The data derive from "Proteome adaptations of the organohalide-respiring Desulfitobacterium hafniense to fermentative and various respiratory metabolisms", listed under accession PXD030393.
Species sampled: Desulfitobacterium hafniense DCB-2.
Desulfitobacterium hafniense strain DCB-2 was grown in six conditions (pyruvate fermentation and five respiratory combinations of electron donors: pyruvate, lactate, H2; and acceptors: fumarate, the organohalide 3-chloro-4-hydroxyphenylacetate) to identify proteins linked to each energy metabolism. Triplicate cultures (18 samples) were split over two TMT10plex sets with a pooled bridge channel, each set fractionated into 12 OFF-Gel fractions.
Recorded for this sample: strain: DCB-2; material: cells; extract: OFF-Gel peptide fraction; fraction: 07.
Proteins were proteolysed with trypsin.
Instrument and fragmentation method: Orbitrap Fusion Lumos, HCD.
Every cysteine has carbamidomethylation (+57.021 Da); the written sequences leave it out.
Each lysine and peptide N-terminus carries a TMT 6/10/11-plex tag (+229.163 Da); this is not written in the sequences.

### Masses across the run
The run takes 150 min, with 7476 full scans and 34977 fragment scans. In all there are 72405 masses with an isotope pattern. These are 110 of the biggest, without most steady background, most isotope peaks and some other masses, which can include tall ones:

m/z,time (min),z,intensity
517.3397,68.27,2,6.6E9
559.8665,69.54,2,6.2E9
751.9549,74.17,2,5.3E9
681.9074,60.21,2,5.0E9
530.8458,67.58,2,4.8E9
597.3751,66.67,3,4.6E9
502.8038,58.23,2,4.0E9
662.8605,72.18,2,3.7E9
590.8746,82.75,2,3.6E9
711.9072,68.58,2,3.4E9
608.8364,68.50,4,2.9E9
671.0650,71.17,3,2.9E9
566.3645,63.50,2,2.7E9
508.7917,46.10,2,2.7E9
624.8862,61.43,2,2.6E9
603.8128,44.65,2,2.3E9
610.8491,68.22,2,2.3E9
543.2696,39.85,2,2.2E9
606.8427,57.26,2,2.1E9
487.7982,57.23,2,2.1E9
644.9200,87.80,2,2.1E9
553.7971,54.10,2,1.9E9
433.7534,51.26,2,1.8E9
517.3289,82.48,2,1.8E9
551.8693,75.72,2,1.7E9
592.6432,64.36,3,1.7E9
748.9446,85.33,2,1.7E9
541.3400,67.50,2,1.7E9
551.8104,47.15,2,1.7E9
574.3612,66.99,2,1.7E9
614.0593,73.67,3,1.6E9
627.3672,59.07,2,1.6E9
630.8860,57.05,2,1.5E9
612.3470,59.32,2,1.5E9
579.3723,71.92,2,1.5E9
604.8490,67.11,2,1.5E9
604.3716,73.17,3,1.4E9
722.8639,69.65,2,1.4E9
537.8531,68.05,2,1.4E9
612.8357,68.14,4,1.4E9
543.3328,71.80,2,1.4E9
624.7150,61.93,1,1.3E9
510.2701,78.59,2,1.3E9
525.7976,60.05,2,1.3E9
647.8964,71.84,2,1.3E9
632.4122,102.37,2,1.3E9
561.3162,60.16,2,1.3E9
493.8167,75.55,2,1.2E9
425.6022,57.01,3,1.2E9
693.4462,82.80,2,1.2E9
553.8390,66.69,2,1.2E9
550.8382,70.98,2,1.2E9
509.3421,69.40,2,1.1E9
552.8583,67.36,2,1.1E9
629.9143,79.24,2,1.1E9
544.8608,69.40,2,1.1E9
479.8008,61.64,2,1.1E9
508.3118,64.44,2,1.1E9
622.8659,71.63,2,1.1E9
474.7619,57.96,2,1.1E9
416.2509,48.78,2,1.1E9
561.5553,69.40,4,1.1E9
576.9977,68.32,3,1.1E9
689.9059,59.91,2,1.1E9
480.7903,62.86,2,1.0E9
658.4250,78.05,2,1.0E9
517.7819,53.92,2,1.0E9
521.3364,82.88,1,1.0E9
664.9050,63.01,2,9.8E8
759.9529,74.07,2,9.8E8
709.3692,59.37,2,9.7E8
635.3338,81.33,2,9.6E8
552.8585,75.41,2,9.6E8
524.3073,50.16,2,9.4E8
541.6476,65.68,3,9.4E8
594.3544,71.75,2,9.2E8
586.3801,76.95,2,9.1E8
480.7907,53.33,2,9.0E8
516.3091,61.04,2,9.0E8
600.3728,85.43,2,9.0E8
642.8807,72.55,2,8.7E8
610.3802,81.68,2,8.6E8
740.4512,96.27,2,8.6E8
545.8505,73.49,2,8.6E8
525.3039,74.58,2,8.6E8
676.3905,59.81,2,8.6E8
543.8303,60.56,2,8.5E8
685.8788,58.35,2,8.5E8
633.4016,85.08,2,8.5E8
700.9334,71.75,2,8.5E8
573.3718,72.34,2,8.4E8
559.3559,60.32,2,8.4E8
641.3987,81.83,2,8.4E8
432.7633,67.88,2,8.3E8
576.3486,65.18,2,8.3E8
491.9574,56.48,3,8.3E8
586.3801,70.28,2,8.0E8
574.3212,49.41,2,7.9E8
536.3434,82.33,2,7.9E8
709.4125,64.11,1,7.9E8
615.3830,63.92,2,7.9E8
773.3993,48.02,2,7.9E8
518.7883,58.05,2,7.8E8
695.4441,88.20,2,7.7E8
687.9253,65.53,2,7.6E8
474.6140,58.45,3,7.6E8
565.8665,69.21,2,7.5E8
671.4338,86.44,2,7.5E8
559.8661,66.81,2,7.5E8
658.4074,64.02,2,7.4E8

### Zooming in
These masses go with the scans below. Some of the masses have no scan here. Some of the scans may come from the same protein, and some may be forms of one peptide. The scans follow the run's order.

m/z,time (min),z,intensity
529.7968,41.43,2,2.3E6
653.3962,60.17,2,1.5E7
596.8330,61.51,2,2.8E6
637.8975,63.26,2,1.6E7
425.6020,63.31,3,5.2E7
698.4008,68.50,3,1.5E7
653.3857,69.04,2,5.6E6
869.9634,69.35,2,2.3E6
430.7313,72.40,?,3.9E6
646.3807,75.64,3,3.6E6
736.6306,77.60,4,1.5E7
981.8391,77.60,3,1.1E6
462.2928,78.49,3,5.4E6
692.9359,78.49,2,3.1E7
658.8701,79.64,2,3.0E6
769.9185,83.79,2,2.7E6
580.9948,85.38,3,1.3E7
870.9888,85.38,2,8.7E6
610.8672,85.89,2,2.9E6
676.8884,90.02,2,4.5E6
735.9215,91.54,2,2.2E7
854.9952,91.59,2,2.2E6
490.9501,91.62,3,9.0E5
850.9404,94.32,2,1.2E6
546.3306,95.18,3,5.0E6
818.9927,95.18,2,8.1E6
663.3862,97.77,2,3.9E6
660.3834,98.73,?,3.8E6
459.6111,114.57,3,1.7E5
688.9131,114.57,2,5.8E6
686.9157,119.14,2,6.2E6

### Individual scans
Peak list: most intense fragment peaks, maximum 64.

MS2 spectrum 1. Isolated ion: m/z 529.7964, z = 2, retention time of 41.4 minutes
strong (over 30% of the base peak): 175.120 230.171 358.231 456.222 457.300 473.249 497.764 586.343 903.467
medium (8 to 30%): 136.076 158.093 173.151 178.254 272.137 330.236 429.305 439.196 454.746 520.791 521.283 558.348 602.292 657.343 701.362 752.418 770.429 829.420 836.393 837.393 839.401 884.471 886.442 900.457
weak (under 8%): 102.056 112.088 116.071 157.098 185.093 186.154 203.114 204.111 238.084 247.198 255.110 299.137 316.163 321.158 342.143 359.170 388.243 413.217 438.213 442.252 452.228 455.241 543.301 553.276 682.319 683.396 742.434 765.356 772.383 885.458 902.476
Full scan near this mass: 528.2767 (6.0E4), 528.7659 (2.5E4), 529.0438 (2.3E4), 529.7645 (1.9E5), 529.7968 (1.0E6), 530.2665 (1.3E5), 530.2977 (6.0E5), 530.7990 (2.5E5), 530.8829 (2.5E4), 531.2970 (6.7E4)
Sequence: QVEPSNR (99%)
Assignments: 473.249 = y4 | 586.343 = b3 | 175.120 = y1 | 358.231 = b1 | 457.300 = b2 | 230.171 = cleaved tag | 456.222 = y4-NH3 | 701.362 = y6 | 330.236 = a1 | 558.348 = a3 | 272.137 = y2-NH3 | 521.283 = parent-NH3++ | 770.429 = b5 | 158.093 = y1-NH3 | 429.305 = a2 | 520.791 = parent-H2O++ | 884.471 = b6 | 602.292 = y5 | 752.418 = b5-H2O | 112.088 = R-NH3 immonium | 299.137 = internal PSN | 185.093 = internal PS | 359.170 = y3-NH3 | 455.241 = y4-H2O | 102.056 = E immonium | 742.434 = a5 | 683.396 = b4 | 157.098 = internal PS-CO

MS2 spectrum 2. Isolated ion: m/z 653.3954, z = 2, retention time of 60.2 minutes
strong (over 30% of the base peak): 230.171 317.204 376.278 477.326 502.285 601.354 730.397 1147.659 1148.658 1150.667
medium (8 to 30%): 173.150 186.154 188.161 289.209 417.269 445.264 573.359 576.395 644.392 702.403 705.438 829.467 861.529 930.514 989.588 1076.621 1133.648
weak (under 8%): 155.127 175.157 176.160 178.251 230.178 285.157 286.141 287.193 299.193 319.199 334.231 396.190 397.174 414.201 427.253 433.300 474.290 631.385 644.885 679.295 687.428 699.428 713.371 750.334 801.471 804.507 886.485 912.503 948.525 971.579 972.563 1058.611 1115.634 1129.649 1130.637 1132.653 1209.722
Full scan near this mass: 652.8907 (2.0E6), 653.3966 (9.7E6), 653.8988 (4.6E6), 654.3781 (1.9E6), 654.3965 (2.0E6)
Sequence: SQGVEVTK (99%)
Assignments: 230.171 = cleaved tag | 730.397 = b5 | 477.326 = y2 | 502.285 = b3 | 376.278 = y1 | 601.354 = b4 | 317.204 = b1 | 573.359 = a4 | 829.467 = b6 | 576.395 = y3 | 705.438 = y4 | 861.529 = y6 | 445.264 = b2 | 289.209 = a1 | 702.403 = a5 | 930.514 = b7 | 417.269 = a2 | 989.588 = y7 | 644.392 = parent-H2O++ | 801.471 = a6 | 804.507 = y5 | 644.885 = parent-NH3++ | 972.563 = y7-NH3 | 474.290 = a3 | 687.428 = y4-H2O | 427.253 = b2-H2O | 285.157 = internal QGV | 414.201 = internal QGVE | 912.503 = b7-H2O | 971.579 = y7-H2O | 286.141 = internal GVE | 713.371 = b5-NH3

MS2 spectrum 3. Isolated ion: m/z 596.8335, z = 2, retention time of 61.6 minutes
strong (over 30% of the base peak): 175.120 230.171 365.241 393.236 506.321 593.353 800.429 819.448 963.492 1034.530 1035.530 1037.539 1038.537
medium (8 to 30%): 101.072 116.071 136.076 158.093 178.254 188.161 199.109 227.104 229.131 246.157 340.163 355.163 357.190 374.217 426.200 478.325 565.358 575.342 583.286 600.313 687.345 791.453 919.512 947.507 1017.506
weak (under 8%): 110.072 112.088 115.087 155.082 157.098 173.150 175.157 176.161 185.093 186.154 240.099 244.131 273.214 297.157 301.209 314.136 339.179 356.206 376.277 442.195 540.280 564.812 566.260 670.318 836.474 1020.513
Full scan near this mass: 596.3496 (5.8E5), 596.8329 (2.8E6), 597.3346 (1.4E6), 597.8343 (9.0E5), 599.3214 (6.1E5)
Sequence: YLSPEQAR (99%)
Assignments: 230.171 = cleaved tag | 593.353 = b3 | 175.120 = y1 | 393.236 = b1 | 506.321 = b2 | 819.448 = b5 | 800.429 = y7 | 365.241 = a1 | 374.217 = y3 | 158.093 = y1-NH3 | 687.345 = y6 | 355.163 = internal PEQ | 600.313 = y5 | 575.342 = b3-H2O | 583.286 = y5-NH3 | 227.104 = internal PE | 791.453 = a5 | 947.507 = b6 | 229.131 = y2-NH3 | 565.358 = a3 | 136.076 = Y immonium | 199.109 = internal PE-CO | 246.157 = y2 | 426.200 = internal PEQA | 478.325 = a2 | 357.190 = y3-NH3 | 919.512 = a6 | 101.072 = Q immonium | 670.318 = y6-NH3 | 112.088 = R-NH3 immonium | 314.136 = internal SPE | 185.093 = internal SP | 442.195 = internal SPEQ | 157.098 = internal SP-CO | 356.206 = y3-H2O

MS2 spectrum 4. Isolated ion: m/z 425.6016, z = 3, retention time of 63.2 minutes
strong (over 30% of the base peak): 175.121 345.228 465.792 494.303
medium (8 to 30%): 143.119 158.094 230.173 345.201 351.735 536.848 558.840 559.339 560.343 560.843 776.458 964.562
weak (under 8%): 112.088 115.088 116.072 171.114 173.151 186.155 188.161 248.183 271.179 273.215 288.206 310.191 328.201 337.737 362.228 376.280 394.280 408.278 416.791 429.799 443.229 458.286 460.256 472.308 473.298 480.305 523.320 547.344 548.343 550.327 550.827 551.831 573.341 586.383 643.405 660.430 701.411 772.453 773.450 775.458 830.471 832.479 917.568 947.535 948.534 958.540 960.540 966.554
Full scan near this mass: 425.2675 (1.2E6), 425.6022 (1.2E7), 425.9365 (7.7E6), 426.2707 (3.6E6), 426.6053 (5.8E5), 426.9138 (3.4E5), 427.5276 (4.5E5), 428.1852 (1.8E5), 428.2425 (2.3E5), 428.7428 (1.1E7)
Sequence: DKLDGIR (99%)
Assignments: 345.228 = y3 | 465.792 = b4++ | 175.121 = y1 | 494.303 = b5++ | 230.173 = cleaved tag | 158.094 = y1-NH3 | 345.201 = b1 | 351.735 = b2++ | 143.119 = internal GI-CO | 408.278 = b3++ | 460.256 = y4 | 586.383 = internal KLD | 328.201 = y3-NH3 | 573.341 = y5 | 443.229 = y4-NH3 | 112.088 = R-NH3 immonium | 271.179 = y2-NH3 | 171.114 = internal GI | 288.206 = y2 | 643.405 = internal KLDG

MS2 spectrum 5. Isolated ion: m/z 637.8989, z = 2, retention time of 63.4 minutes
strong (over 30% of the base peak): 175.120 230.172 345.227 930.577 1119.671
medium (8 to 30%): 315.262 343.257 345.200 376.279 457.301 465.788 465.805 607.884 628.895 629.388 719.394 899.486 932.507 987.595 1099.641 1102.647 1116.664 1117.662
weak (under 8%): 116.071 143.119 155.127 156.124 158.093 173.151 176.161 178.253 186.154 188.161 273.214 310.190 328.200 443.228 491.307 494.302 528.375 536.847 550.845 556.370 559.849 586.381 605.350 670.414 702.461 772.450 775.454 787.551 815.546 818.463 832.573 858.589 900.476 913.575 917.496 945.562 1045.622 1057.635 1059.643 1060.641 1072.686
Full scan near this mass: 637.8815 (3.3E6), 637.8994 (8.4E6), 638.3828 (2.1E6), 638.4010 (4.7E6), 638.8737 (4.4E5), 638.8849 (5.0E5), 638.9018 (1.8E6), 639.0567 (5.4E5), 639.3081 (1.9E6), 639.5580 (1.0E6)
The same neutral mass as scan 4, at another charge and at about the same time. Recurring here: that scan's b1, b4++, b5++, y1 and y3.
Sequence: DKLDGIR (99%)
Assignments: 345.227 = y3 | 230.172 = cleaved tag | 930.577 = b4 | 175.120 = y1 | 629.388 = parent-NH3++ | 465.805 = y6++ | 345.200 = b1 | 628.895 = parent-H2O++ | 987.595 = b5 | 465.788 = b4++ | 586.381 = internal KLD | 158.093 = y1-NH3 | 494.302 = b5++ | 702.461 = b2 | 815.546 = b3 | 328.200 = y3-NH3 | 787.551 = a3 | 550.845 = b6++ | 913.575 = y6-NH3 | 443.228 = y4-NH3

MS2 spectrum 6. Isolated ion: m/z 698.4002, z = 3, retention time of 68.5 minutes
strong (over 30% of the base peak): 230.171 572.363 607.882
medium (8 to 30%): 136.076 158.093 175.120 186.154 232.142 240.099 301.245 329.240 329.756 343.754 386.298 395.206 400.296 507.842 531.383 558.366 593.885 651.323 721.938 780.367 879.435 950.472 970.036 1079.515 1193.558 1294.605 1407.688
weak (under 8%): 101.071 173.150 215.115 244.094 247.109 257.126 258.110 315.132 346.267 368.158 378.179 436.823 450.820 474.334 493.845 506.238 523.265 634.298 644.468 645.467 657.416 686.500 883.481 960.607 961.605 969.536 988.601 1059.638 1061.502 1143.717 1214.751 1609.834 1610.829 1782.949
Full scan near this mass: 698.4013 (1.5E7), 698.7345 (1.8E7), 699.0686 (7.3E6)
Sequence: VKITNEAVEQQYGR (99%)
Assignments: 230.171 = cleaved tag | 572.363 = b6++ | 607.882 = b7++ | 301.245 = a1 | 950.472 = y8 | 651.323 = y5 | 175.120 = y1 | 1294.605 = y11 | 329.240 = b1 | 507.842 = b5++ | 240.099 = internal EQ-H2O | 136.076 = Y immonium | 343.754 = b2++ | 879.435 = y7 | 780.367 = y6 | 158.093 = y1-NH3 | 1193.558 = y10 | 232.142 = y2 | 1407.688 = y12 | 400.296 = b3++ | 721.938 = b9++ | 395.206 = y3 | 1079.515 = y9 | 523.265 = y4 | 686.500 = b2 | 215.115 = y2-NH3 | 450.820 = b4++ | 378.179 = y3-NH3 | 657.416 = b8++ | 634.298 = y5-NH3 | 257.126 = internal QQ | 1143.717 = b6 | 258.110 = internal EQ | 244.094 = internal NE | 101.071 = Q immonium | 506.238 = y4-NH3 | 1214.751 = b7 | 1061.502 = y9-H2O | 315.132 = internal NEA

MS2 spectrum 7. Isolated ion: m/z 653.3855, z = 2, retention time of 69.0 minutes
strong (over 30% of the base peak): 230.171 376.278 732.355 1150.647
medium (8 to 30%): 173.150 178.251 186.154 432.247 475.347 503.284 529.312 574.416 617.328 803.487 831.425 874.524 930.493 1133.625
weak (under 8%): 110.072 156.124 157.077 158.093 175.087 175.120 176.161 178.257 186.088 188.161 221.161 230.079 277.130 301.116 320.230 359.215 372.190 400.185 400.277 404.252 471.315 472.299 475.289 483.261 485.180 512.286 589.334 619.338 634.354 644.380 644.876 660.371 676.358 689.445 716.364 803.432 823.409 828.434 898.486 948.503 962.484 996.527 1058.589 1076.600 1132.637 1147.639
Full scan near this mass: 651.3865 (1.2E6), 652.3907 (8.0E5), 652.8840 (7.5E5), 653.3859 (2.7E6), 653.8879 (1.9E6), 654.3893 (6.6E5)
Sequence: W(+15.99)ANDVVK (90%)
Assignments: 230.171 = cleaved tag | 732.355 = b4 | 376.278 = y1 | 432.247 = b1 | 574.416 = y3 | 831.425 = b5 | 475.347 = y2 | 874.524 = y6 | 930.493 = b6 | 617.328 = b3 | 503.284 = b2 | 803.487 = y5 | 404.252 = a1 | 475.289 = a2 | 301.116 = internal AND | 689.445 = y4 | 644.876 = parent-NH3++ | 230.079 = internal ND | 644.380 = parent-H2O++ | 400.185 = internal ANDV | 158.093 = internal AN-CO | 803.432 = a5 | 186.088 = internal AN | 589.334 = a3

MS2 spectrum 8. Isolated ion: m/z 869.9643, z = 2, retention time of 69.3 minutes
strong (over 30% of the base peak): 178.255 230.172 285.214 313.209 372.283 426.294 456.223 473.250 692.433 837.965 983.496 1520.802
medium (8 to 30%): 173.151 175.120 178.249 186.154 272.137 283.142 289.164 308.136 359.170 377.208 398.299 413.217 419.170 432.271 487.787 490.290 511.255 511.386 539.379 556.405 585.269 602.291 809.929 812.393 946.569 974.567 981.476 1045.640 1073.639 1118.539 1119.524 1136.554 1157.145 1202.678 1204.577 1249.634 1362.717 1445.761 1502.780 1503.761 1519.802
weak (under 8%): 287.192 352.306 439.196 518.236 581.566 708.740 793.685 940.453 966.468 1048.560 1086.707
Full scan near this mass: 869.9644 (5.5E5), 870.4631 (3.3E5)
Compared with scan 1, this peptide measures about 680.34 Da heavier. The peaks in common include scan 1's y1, y4 and y5.
Sequence: M(+15.99)IIH(+15.99)PGQVEPSNR (75%); something else (25%)
Assignments: 473.250 = y4 | 230.172 = cleaved tag | 837.965 = parent-CH4SO++ | 983.496 = y9 | 692.433 = b4-CH4SO | 426.294 = b2-CH4SO | 456.223 = y4-NH3 | 175.120 = y1 | 1362.717 = y12 | 1249.634 = y11 | 539.379 = b3-CH4SO | 1119.524 = y10-NH3 | 1202.678 = b9-CH4SO | 974.567 = b7-CH4SO | 283.142 = internal PGQ | 377.208 = b1 | 1136.554 = y10 | 602.291 = y5 | 1073.639 = b8-CH4SO | 272.137 = y2-NH3 | 511.255 = internal PGQVE | 359.170 = y3-NH3 | 308.136 = internal H(+15.99)PG | 812.393 = y7-NH3 | 585.269 = y5-NH3 | 1118.539 = y10-H2O | 289.164 = y2 | 490.290 = b2 | 966.468 = y9-NH3

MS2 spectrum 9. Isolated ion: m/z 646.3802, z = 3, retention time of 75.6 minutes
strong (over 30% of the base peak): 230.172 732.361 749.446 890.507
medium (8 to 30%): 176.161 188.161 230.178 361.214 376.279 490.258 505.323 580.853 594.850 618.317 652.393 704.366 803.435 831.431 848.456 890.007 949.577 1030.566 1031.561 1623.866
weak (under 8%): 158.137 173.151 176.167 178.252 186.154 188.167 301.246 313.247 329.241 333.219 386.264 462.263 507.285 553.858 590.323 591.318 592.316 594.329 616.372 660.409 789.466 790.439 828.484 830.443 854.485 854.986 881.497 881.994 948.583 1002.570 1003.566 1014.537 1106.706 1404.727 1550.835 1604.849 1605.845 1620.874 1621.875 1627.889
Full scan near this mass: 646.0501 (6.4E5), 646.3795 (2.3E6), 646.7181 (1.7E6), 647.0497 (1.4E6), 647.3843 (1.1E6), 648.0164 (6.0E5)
Sequence: MEQNVKPFEK (99%)
Assignments: 230.172 = cleaved tag | 749.446 = y4 | 732.361 = b4 | 376.279 = y1 | 831.431 = b5 | 618.317 = b3 | 490.258 = b2 | 361.214 = b1 | 594.850 = b6++ | 505.323 = y2 | 803.435 = a5 | 704.366 = a4 | 652.393 = y3 | 333.219 = a1 | 590.323 = a3 | 462.263 = a2 | 1106.706 = y5 | 553.858 = y5++ | 660.409 = y7++

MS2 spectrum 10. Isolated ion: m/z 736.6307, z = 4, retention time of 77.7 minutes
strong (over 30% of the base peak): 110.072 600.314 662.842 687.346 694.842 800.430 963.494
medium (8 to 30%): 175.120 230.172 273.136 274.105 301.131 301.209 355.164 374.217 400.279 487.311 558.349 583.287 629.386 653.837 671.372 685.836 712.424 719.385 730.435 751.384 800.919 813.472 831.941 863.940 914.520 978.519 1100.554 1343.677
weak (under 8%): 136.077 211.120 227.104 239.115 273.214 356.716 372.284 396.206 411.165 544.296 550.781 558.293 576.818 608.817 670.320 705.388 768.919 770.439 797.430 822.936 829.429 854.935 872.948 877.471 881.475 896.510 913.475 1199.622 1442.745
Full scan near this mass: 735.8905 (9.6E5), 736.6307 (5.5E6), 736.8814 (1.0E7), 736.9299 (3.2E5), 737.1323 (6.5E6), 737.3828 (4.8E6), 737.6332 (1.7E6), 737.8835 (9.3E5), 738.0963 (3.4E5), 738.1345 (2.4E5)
Compared with scan 3, this peptide measures about 1750.84 Da heavier. Shared peaks include that scan's y1, y3, y5, y6 and y7.
Sequence: AVSAATM(+15.99)THTGDIVGSVHYLSPEQAR (99%)
Assignments: 110.072 = H immonium | 963.494 = y8 | 800.430 = y7 | 687.346 = y6 | 694.842 = b12++ | 600.314 = y5 | 1100.554 = y9 | 629.386 = b5 | 751.384 = b13++ | 558.349 = b4 | 863.940 = b16-H2O++ | 730.435 = b6 | 1343.677 = y12 | 175.120 = y1 | 685.836 = b12-H2O++ | 374.217 = y3 | 273.136 = internal HY-CO | 914.520 = b8-CH4SO | 301.209 = b1 | 487.311 = b3 | 800.919 = b14++ | 301.131 = internal HY | 712.424 = b6-H2O | 274.105 = internal TGD | 583.287 = y5-NH3 | 400.279 = b2 | 230.172 = cleaved tag | 813.472 = b7-CH4SO | 978.519 = b8 | 355.164 = internal PEQ | 913.475 = b17-H2O++ | 239.115 = internal TH | 829.429 = b15++ | 136.077 = Y immonium | 608.817 = b10++ | 877.471 = b7 | 558.293 = b9++ | 670.320 = y6-NH3 | 550.781 = y9++ | 872.948 = b16++ | 411.165 = internal HTGD | 227.104 = internal PE | 211.120 = internal TH-CO | 372.284 = a2 | 1442.745 = y13 | 1199.622 = y10 | 273.214 = a1

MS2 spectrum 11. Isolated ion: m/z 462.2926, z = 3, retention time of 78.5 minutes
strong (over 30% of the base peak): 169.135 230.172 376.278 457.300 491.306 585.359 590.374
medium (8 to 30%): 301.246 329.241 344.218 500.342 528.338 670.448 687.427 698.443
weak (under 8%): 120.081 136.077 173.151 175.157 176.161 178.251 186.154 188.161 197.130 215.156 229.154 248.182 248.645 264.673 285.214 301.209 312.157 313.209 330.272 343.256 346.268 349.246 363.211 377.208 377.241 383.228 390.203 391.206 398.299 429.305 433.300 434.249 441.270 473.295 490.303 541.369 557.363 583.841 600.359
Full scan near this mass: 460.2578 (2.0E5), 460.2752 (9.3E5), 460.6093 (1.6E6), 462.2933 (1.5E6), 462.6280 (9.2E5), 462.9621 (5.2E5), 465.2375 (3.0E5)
Sequence: VQAGLPVDK (99%)
Assignments: 585.359 = b4 | 491.306 = y2 | 376.278 = y1 | 590.374 = y3 | 230.172 = cleaved tag | 457.300 = b2 | 169.135 = internal PV-CO | 528.338 = b3 | 687.427 = y4 | 698.443 = b5 | 670.448 = a5 | 329.241 = b1 | 301.246 = a1 | 344.218 = y4++ | 500.342 = a3 | 197.130 = internal PV | 557.363 = a4 | 429.305 = a2 | 312.157 = internal PVD | 473.295 = y2-H2O

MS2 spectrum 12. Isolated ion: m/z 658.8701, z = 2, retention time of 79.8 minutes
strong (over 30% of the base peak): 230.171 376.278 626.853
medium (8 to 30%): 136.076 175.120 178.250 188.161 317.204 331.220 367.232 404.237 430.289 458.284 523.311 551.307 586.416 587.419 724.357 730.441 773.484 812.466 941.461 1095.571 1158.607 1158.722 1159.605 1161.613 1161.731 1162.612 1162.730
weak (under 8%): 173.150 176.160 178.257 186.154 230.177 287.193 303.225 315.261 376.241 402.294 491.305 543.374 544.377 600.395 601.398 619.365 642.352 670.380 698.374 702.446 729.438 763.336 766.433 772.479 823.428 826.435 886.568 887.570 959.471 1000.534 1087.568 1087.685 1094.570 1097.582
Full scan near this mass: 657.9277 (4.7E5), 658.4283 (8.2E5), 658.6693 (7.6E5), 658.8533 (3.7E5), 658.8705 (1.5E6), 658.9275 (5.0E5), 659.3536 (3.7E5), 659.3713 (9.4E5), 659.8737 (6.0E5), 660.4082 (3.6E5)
Sequence: SSFFQDK (99%)
Assignments: 230.171 = cleaved tag | 376.278 = y1 | 941.461 = b6 | 404.237 = b2 | 551.307 = b3 | 317.204 = b1 | 523.311 = a3 | 619.365 = y3 | 766.433 = y4 | 698.374 = b4 | 670.380 = a4 | 1000.534 = y6 | 826.435 = b5 | 491.305 = y2 | 376.241 = a2
Probably mixed in: TVIGEPIK (2+), giving 430.289 = b2 | 543.374 = b3 | 586.416 = y3 | 600.395 = b4 | 729.438 = b5 | 772.479 = y5

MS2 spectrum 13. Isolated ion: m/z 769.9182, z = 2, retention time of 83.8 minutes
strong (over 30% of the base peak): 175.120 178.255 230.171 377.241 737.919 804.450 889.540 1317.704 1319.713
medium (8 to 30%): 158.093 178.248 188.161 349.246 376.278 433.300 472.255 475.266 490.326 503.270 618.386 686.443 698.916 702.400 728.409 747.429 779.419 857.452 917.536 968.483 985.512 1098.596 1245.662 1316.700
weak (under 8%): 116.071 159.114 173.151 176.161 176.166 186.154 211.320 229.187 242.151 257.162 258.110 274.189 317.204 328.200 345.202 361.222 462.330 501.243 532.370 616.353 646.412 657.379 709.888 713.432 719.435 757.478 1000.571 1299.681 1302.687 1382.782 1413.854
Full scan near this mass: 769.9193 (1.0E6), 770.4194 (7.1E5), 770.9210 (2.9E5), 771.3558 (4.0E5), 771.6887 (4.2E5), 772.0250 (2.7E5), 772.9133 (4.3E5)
Sequence: FLQEGIM(+15.99)NSVR (99%)
Assignments: 230.171 = cleaved tag | 737.919 = parent-CH4SO++ | 804.450 = b5 | 175.120 = y1 | 377.241 = b1 | 889.540 = a6 | 1098.596 = y10-CH4SO | 349.246 = a1 | 618.386 = b3 | 728.409 = y7-CH4SO | 917.536 = b6 | 985.512 = y9-CH4SO | 490.326 = b2 | 857.452 = y8-CH4SO | 747.429 = b4 | 475.266 = y4 | 158.093 = y1-NH3 | 719.435 = a4 | 1000.571 = b7-CH4SO | 462.330 = a2 | 257.162 = y2-NH3 | 361.222 = y3 | 274.189 = y2
Probably mixed in: SADIYLNGVK (2+), giving 376.278 = y1 | 503.270 = b3 | 532.370 = y3 | 616.353 = b4 | 646.412 = y4 | 779.419 = b5

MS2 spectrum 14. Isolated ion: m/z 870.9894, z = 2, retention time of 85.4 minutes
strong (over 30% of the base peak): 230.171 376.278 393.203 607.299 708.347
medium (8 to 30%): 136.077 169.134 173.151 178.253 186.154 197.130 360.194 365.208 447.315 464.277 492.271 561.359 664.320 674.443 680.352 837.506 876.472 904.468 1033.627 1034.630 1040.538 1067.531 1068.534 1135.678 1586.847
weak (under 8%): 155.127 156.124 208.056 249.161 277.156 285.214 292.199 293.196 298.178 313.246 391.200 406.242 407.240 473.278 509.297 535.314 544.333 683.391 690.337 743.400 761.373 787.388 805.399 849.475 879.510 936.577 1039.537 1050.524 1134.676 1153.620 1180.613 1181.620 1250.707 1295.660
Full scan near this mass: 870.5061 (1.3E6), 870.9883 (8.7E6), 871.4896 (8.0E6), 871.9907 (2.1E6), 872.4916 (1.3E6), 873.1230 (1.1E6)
Sequence: M(+31.99)VDTPVYLNAK (90%)
Assignments: 230.171 = cleaved tag | 607.299 = b3 | 393.203 = b1 | 708.347 = b4 | 376.278 = y1 | 904.468 = b6 | 561.359 = y3 | 447.315 = y2 | 464.277 = a2 | 365.208 = a1 | 1068.534 = b7 13C | 1067.531 = b7 | 837.506 = y5 | 674.443 = y4 | 680.352 = a4 | 492.271 = b2 | 1033.627 = y7 | 876.472 = a6 | 136.077 = Y immonium | 197.130 = internal PV | 169.134 = internal PV-CO | 360.194 = internal PVY | 805.399 = b5 | 690.337 = b4-H2O | 787.388 = b5-H2O | 1039.537 = a7 | 391.200 = internal YLN | 249.161 = internal YL-CO | 1180.613 = b8 | 277.156 = internal YL | 544.333 = y3-NH3 | 298.178 = internal TPV | 936.577 = y6 | 1134.676 = y8 | 473.278 = internal PVYL

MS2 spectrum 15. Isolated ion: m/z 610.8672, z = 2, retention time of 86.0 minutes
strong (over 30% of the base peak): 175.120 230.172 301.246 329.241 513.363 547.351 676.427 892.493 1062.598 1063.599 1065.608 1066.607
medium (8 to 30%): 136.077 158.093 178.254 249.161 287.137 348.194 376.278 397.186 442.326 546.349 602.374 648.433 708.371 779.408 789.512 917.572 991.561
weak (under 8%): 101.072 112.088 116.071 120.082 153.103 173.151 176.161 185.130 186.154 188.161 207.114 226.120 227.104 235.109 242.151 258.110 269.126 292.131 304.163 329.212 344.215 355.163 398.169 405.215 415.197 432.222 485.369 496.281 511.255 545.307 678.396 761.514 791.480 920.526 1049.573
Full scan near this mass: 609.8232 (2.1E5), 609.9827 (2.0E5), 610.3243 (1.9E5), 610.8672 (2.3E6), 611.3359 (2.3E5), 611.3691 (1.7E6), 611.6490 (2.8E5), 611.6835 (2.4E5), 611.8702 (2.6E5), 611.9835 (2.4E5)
Sequence: VIAYLQER (99%)
Assignments: 230.172 = cleaved tag | 513.363 = b3 | 175.120 = y1 | 676.427 = b4 | 329.241 = b1 | 892.493 = y7 | 301.246 = a1 | 136.077 = Y immonium | 442.326 = b2 | 779.408 = y6 | 789.512 = b5 | 158.093 = y1-NH3 | 348.194 = internal IAY | 648.433 = a4 | 708.371 = y5 | 917.572 = b6 | 287.137 = y2-NH3 | 101.072 = Q immonium | 415.197 = y3-NH3 | 405.215 = internal YLQ | 242.151 = internal LQ | 235.109 = internal AY | 432.222 = y3 | 545.307 = y4 | 258.110 = internal QE | 112.088 = R-NH3 immonium | 207.114 = internal AY-CO | 761.514 = a5 | 304.163 = y2 | 485.369 = a3 | 185.130 = internal IA

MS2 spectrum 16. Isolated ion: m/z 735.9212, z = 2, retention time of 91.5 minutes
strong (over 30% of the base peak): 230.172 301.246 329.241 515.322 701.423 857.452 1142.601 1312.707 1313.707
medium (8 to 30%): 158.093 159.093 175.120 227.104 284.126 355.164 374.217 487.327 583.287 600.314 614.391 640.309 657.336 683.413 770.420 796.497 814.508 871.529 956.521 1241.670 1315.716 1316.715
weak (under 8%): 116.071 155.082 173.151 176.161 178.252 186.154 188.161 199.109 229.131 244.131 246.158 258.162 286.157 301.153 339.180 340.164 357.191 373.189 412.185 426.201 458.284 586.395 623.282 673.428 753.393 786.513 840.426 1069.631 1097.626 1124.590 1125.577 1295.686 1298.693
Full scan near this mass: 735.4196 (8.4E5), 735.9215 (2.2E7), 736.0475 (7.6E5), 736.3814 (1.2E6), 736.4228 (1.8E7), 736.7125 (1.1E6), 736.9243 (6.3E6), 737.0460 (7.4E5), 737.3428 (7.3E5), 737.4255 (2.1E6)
Sequence: VWVSLGPEQAR (99%)
Assignments: 230.172 = cleaved tag | 1142.601 = y10 | 329.241 = b1 | 301.246 = a1 | 515.322 = b2 | 857.452 = y8 | 701.423 = b4 | 956.521 = y9 | 871.529 = b6 | 614.391 = b3 | 175.120 = y1 | 374.217 = y3 | 657.336 = y6 | 640.309 = y6-NH3 | 770.420 = y7 | 814.508 = b5 | 355.164 = internal PEQ | 683.413 = b4-H2O | 227.104 = internal PE | 159.093 = W immonium | 284.126 = internal GPE | 158.093 = y1-NH3 | 583.287 = y5-NH3 | 600.314 = y5 | 487.327 = a2 | 796.497 = b5-H2O | 1097.626 = b8 | 258.162 = internal WV-CO | 155.082 = internal GP | 586.395 = a3 | 357.191 = y3-NH3 | 412.185 = internal GPEQ | 246.158 = y2 | 786.513 = a5 | 840.426 = y8-NH3 | 286.157 = internal WV | 199.109 = internal PE-CO | 1125.577 = y10-NH3 | 229.131 = y2-NH3 | 753.393 = y7-NH3 | 426.201 = internal PEQA | 1069.631 = a8 | 673.428 = a4 | 1124.590 = y10-H2O | 373.189 = internal WVS

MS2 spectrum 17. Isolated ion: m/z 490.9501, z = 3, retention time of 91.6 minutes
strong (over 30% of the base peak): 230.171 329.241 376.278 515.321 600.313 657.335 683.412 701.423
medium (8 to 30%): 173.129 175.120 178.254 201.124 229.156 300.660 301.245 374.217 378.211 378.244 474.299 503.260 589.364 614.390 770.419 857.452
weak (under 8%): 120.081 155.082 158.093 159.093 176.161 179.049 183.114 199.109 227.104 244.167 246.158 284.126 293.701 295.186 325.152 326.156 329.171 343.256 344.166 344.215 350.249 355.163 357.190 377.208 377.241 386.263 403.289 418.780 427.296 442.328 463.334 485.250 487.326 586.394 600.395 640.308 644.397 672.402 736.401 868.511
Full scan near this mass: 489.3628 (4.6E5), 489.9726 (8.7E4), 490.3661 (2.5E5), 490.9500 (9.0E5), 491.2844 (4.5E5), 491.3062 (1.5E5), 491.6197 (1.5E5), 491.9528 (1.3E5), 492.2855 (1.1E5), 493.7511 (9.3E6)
Same neutral mass as scan 16, in a different charge state and at about the same time. The peaks in common include scan 16's b4, y1, y2, y3, y5, y6, y7 and y8.
Sequence: VWVSLGPEQAR (99%)
Assignments: 230.171 = cleaved tag | 515.321 = b2 | 657.335 = y6 | 329.241 = b1 | 600.313 = y5 | 683.412 = b4-H2O | 701.423 = b4 | 614.390 = b3 | 503.260 = y4 | 374.217 = y3 | 175.120 = y1 | 301.245 = a1 | 300.660 = y5++ | 201.124 = internal SL | 173.129 = internal SL-CO | 770.419 = y7 | 857.452 = y8 | 183.114 = internal SL-H2O | 355.163 = internal PEQ | 199.109 = internal PE-CO | 485.250 = y4-H2O | 227.104 = internal PE | 155.082 = internal GP | 640.308 = y6-NH3 | 158.093 = y1-NH3 | 586.394 = a3 | 246.158 = y2 | 487.326 = a2 | 284.126 = internal GPE | 159.093 = W immonium | 357.190 = y3-NH3 | 329.171 = y6++

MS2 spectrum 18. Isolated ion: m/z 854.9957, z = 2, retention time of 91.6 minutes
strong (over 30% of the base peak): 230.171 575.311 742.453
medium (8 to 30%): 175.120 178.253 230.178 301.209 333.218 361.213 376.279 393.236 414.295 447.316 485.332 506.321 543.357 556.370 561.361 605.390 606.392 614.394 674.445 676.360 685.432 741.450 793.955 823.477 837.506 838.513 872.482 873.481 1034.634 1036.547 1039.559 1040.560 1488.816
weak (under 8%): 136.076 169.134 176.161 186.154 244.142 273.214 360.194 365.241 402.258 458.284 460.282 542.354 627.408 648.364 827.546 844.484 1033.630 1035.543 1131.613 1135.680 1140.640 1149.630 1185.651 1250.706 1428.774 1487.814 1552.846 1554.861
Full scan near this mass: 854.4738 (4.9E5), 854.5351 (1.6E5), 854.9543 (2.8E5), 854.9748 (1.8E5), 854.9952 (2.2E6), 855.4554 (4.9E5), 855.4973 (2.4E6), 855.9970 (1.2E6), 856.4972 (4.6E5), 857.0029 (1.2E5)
Relative to scan 14, this peptide measures about 31.99 Da lighter. Shared peaks include scan 14's y1, y2, y3, y4, y5 and y7. Shifted by that mass: that scan's b1 to 361.213, b2 to 460.282, b3 to 575.311, b4 to 676.360, b6 to 872.482.
Sequence: MVDTPVYLNAK (99%)
Assignments: 230.171 = cleaved tag | 575.311 = b3 | 361.213 = b1 | 561.361 = y3 | 333.218 = a1 | 676.360 = b4 | 376.279 = y1 | 447.316 = y2 | 674.445 = y4 | 873.481 = b6 13C | 872.482 = b6 | 837.506 = y5 | 460.282 = b2 | 1035.543 = b7 | 360.194 = internal PVY | 648.364 = a4 | 136.076 = Y immonium | 1033.630 = y7 | 844.484 = a6

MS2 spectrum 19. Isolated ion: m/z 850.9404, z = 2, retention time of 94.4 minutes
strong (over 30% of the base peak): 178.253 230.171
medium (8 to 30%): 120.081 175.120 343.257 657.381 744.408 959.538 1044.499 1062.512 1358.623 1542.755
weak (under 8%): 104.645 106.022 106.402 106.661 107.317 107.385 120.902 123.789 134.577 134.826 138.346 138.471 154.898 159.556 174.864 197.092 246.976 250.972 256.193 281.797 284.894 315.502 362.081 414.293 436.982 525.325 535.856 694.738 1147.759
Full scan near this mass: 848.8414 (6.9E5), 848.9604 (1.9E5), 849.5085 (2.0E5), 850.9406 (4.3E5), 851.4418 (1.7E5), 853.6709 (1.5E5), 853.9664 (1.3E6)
Sequence: IAQDSTCGIFFGR (99%)
Assignments: 230.171 = cleaved tag | 1044.499 = y9 | 1062.512 = b8 | 1358.623 = y12 | 343.257 = b1 | 657.381 = b4 | 120.081 = F immonium | 744.408 = b5 | 175.120 = y1 | 525.325 = b3-NH3 | 414.293 = b2

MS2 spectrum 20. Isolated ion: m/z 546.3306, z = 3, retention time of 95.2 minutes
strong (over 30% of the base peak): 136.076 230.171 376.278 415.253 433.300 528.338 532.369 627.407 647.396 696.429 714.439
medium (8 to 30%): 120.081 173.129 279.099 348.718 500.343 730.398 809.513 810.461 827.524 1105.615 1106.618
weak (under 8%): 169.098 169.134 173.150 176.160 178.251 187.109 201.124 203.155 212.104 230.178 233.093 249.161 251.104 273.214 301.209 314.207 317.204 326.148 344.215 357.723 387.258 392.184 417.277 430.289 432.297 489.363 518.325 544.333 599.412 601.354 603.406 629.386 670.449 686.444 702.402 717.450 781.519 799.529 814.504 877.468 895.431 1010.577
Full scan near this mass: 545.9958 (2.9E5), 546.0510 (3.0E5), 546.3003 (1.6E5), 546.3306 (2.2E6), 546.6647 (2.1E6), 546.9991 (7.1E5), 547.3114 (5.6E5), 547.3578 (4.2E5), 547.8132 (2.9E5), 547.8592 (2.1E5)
Sequence: ANIVSIYDVGK (99%)
Assignments: 433.300 = y2 | 528.338 = b3 | 696.429 = b5-H2O | 714.439 = b5 | 136.076 = Y immonium | 376.278 = y1 | 647.396 = y4 | 532.369 = y3 | 415.253 = b2 | 230.171 = cleaved tag | 627.407 = b4 | 500.343 = a3 | 810.461 = y5 | 173.129 = internal SI-CO | 827.524 = b6 | 1106.618 = b8 13C | 279.099 = internal YD | 809.513 = b6-H2O | 1105.615 = b8 | 187.109 = internal VS | 301.209 = b1 | 201.124 = internal SI | 251.104 = internal YD-CO | 686.444 = a5 | 799.529 = a6 | 169.098 = internal VS-H2O | 1010.577 = y7 | 599.412 = a4 | 629.386 = y4-H2O | 387.258 = a2 | 273.214 = a1 | 392.184 = internal IYD

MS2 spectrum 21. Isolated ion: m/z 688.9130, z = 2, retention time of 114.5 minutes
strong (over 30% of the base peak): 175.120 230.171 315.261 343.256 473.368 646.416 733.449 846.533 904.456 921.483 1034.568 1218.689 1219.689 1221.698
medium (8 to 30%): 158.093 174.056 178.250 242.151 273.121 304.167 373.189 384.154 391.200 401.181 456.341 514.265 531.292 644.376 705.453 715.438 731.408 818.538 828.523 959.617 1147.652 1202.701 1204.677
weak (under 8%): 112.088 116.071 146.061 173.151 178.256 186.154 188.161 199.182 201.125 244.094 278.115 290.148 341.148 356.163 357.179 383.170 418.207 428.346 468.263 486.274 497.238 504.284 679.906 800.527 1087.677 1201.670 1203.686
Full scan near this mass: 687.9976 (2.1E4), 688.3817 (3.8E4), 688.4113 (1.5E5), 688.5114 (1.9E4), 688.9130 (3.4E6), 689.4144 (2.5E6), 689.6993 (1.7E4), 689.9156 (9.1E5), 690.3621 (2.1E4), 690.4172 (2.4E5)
Sequence: LIW(+3.99)SILQDR (90%)
Assignments: 230.171 = cleaved tag | 175.120 = y1 | 1034.568 = y8 | 343.256 = b1 | 733.449 = b4 | 904.456 = y7-NH3 | 921.483 = y7 | 315.261 = a1 | 846.533 = b5 | 646.416 = b3 | 456.341 = b2 | 731.408 = y6 | 959.617 = b6 | 715.438 = b4-H2O | 1202.701 = b8 | 828.523 = b5-H2O | 818.538 = a5 | 158.093 = y1-NH3 | 705.453 = a4 | 273.121 = y2-NH3 | 401.181 = y3-NH3 | 531.292 = y4 | 242.151 = internal LQ | 391.200 = internal IW(+3.99)S | 514.265 = y4-NH3 | 373.189 = internal IW(+3.99)S-H2O | 304.167 = internal IW(+3.99) | 644.376 = y5 | 428.346 = a2 | 290.148 = y2 | 418.207 = y3 | 357.179 = internal LQD | 278.115 = internal W(+3.99)S | 1087.677 = b7 | 112.088 = R-NH3 immonium | 244.094 = internal QD | 679.906 = parent-H2O++ | 201.125 = internal SI | 504.284 = internal IW(+3.99)SI

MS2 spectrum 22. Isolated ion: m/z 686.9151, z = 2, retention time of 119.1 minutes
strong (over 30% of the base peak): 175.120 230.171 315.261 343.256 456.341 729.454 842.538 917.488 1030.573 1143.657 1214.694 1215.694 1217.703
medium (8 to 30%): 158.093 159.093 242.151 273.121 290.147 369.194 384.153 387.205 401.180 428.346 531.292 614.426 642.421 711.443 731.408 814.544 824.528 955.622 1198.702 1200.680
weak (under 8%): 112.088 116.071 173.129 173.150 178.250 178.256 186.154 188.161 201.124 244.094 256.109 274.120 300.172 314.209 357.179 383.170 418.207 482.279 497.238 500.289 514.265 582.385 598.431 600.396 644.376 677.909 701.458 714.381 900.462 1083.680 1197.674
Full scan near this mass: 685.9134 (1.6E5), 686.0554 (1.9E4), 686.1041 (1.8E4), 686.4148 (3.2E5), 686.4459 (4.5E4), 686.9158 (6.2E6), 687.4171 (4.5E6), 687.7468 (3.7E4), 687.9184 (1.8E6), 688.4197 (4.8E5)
Relative to scan 21, the neutral mass is about 4.00 Da lighter. Recurring here: that scan's b1, b2, y1, y2, y3, y4, y5 and y6. Shifted by that mass: scan 21's b3 to 642.421, b4 to 729.454, b5 to 842.538, b6 to 955.622, b7 to 1083.680.
Sequence: LIWSILQDR (99%)
Assignments: 230.171 = cleaved tag | 175.120 = y1 | 343.256 = b1 | 1030.573 = y8 | 729.454 = b4 | 917.488 = y7 | 456.341 = b2 | 315.261 = a1 | 842.538 = b5 | 642.421 = b3 | 711.443 = b4-H2O | 731.408 = y6 | 955.622 = b6 | 824.528 = b5-H2O | 369.194 = internal IWS-H2O | 1198.702 = b8 | 158.093 = y1-NH3 | 428.346 = a2 | 387.205 = internal IWS | 814.544 = a5 | 401.180 = y3-NH3 | 273.121 = y2-NH3 | 531.292 = y4 | 242.151 = internal LQ | 614.426 = a3 | 290.147 = y2 | 159.093 = W immonium | 514.265 = y4-NH3 | 644.376 = y5 | 500.289 = internal IWSI | 418.207 = y3 | 300.172 = internal IW | 274.120 = internal WS | 701.458 = a4 | 357.179 = internal LQD | 900.462 = y7-NH3 | 112.088 = R-NH3 immonium | 1083.680 = b7 | 244.094 = internal QD | 677.909 = parent-H2O++ | 256.109 = internal WS-H2O | 173.129 = internal SI-CO | 314.209 = internal SIL | 201.124 = internal SI | 714.381 = y6-NH3

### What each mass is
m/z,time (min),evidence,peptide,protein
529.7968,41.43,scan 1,QVEPSNR,Citryl-CoA lyase (B8G048)
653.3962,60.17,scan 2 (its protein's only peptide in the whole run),SQGVEVTK,cysteine desulfurase (B8FZM4) (rests on one peptide)
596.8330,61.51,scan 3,YLSPEQAR,non-specific serine/threonine protein kinase (B8FS72)
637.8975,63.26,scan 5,DKLDGIR,Uncharacterized protein (B8FX14)
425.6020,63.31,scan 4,DKLDGIR,Uncharacterized protein (B8FX14)
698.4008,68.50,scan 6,VKITNEAVEQQYGR,Citryl-CoA lyase (B8G048)
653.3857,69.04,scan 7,W(+15.99)ANDVVK,Citryl-CoA lyase (B8G048)
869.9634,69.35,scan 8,M(+15.99)IIH(+15.99)PGQVEPSNR (uncertain),"Citryl-CoA lyase (B8G048), if the peptide is right"
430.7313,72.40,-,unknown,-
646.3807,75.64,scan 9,MEQNVKPFEK,Uncharacterized protein (B8FX14)
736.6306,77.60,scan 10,AVSAATM(+15.99)THTGDIVGSVHYLSPEQAR,non-specific serine/threonine protein kinase (B8FS72)
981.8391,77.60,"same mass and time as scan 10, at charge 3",AVSAATM(+15.99)THTGDIVGSVHYLSPEQAR,non-specific serine/threonine protein kinase (B8FS72)
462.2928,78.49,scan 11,VQAGLPVDK,non-specific serine/threonine protein kinase (B8FS72)
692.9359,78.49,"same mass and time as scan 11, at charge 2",VQAGLPVDK,non-specific serine/threonine protein kinase (B8FS72)
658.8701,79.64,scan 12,SSFFQDK,Histidine kinase (B8FY63)
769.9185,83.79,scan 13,FLQEGIM(+15.99)NSVR,Histidine kinase (B8FY63)
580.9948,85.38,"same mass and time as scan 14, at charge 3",M(+31.99)VDTPVYLNAK,Citryl-CoA lyase (B8G048)
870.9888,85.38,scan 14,M(+31.99)VDTPVYLNAK,Citryl-CoA lyase (B8G048)
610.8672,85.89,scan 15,VIAYLQER,Histidine kinase (B8FY63)
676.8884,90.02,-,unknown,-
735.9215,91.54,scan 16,VWVSLGPEQAR,non-specific serine/threonine protein kinase (B8FS72)
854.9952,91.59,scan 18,MVDTPVYLNAK,Citryl-CoA lyase (B8G048)
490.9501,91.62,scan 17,VWVSLGPEQAR,non-specific serine/threonine protein kinase (B8FS72)
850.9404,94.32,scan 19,IAQDSTCGIFFGR,Histidine kinase (B8FY63)
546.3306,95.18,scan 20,ANIVSIYDVGK,non-specific serine/threonine protein kinase (B8FS72)
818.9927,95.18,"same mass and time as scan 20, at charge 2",ANIVSIYDVGK,non-specific serine/threonine protein kinase (B8FS72)
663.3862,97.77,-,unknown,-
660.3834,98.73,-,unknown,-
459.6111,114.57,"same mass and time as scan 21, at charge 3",LIW(+3.99)SILQDR,Uncharacterized protein (B8FX14)
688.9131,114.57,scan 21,LIW(+3.99)SILQDR,Uncharacterized protein (B8FX14)
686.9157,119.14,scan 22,LIWSILQDR,Uncharacterized protein (B8FX14)

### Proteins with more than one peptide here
- Scans 1, 6, 7, 14 and 18: 4 peptides of Citryl-CoA lyase (Dhaf_3086, B8G048). These scans cover residues 163-176, 226-232, 243-249 and 269-279 of its 295 residues. Scan 8 may belong here too.
- Scans 3, 10, 11, 16, 17 and 20: 5 peptides of non-specific serine/threonine protein kinase (Dhaf_3844, B8FS72). These scans cover residues 67-77, 156-181, 268-276 and 410-420 of its 579 residues.
- Scans 4, 5, 9, 21 and 22: 3 peptides of Uncharacterized protein (Dhaf_0837, B8FX14). These scans cover residues 1-10, 29-37 and 206-212 of its 234 residues.
- Scans 12, 13, 15 and 19: 4 peptides of Histidine kinase (Dhaf_0099, B8FY63). These scans cover residues 398-404, 499-511, 620-627 and 695-705 of its 785 residues.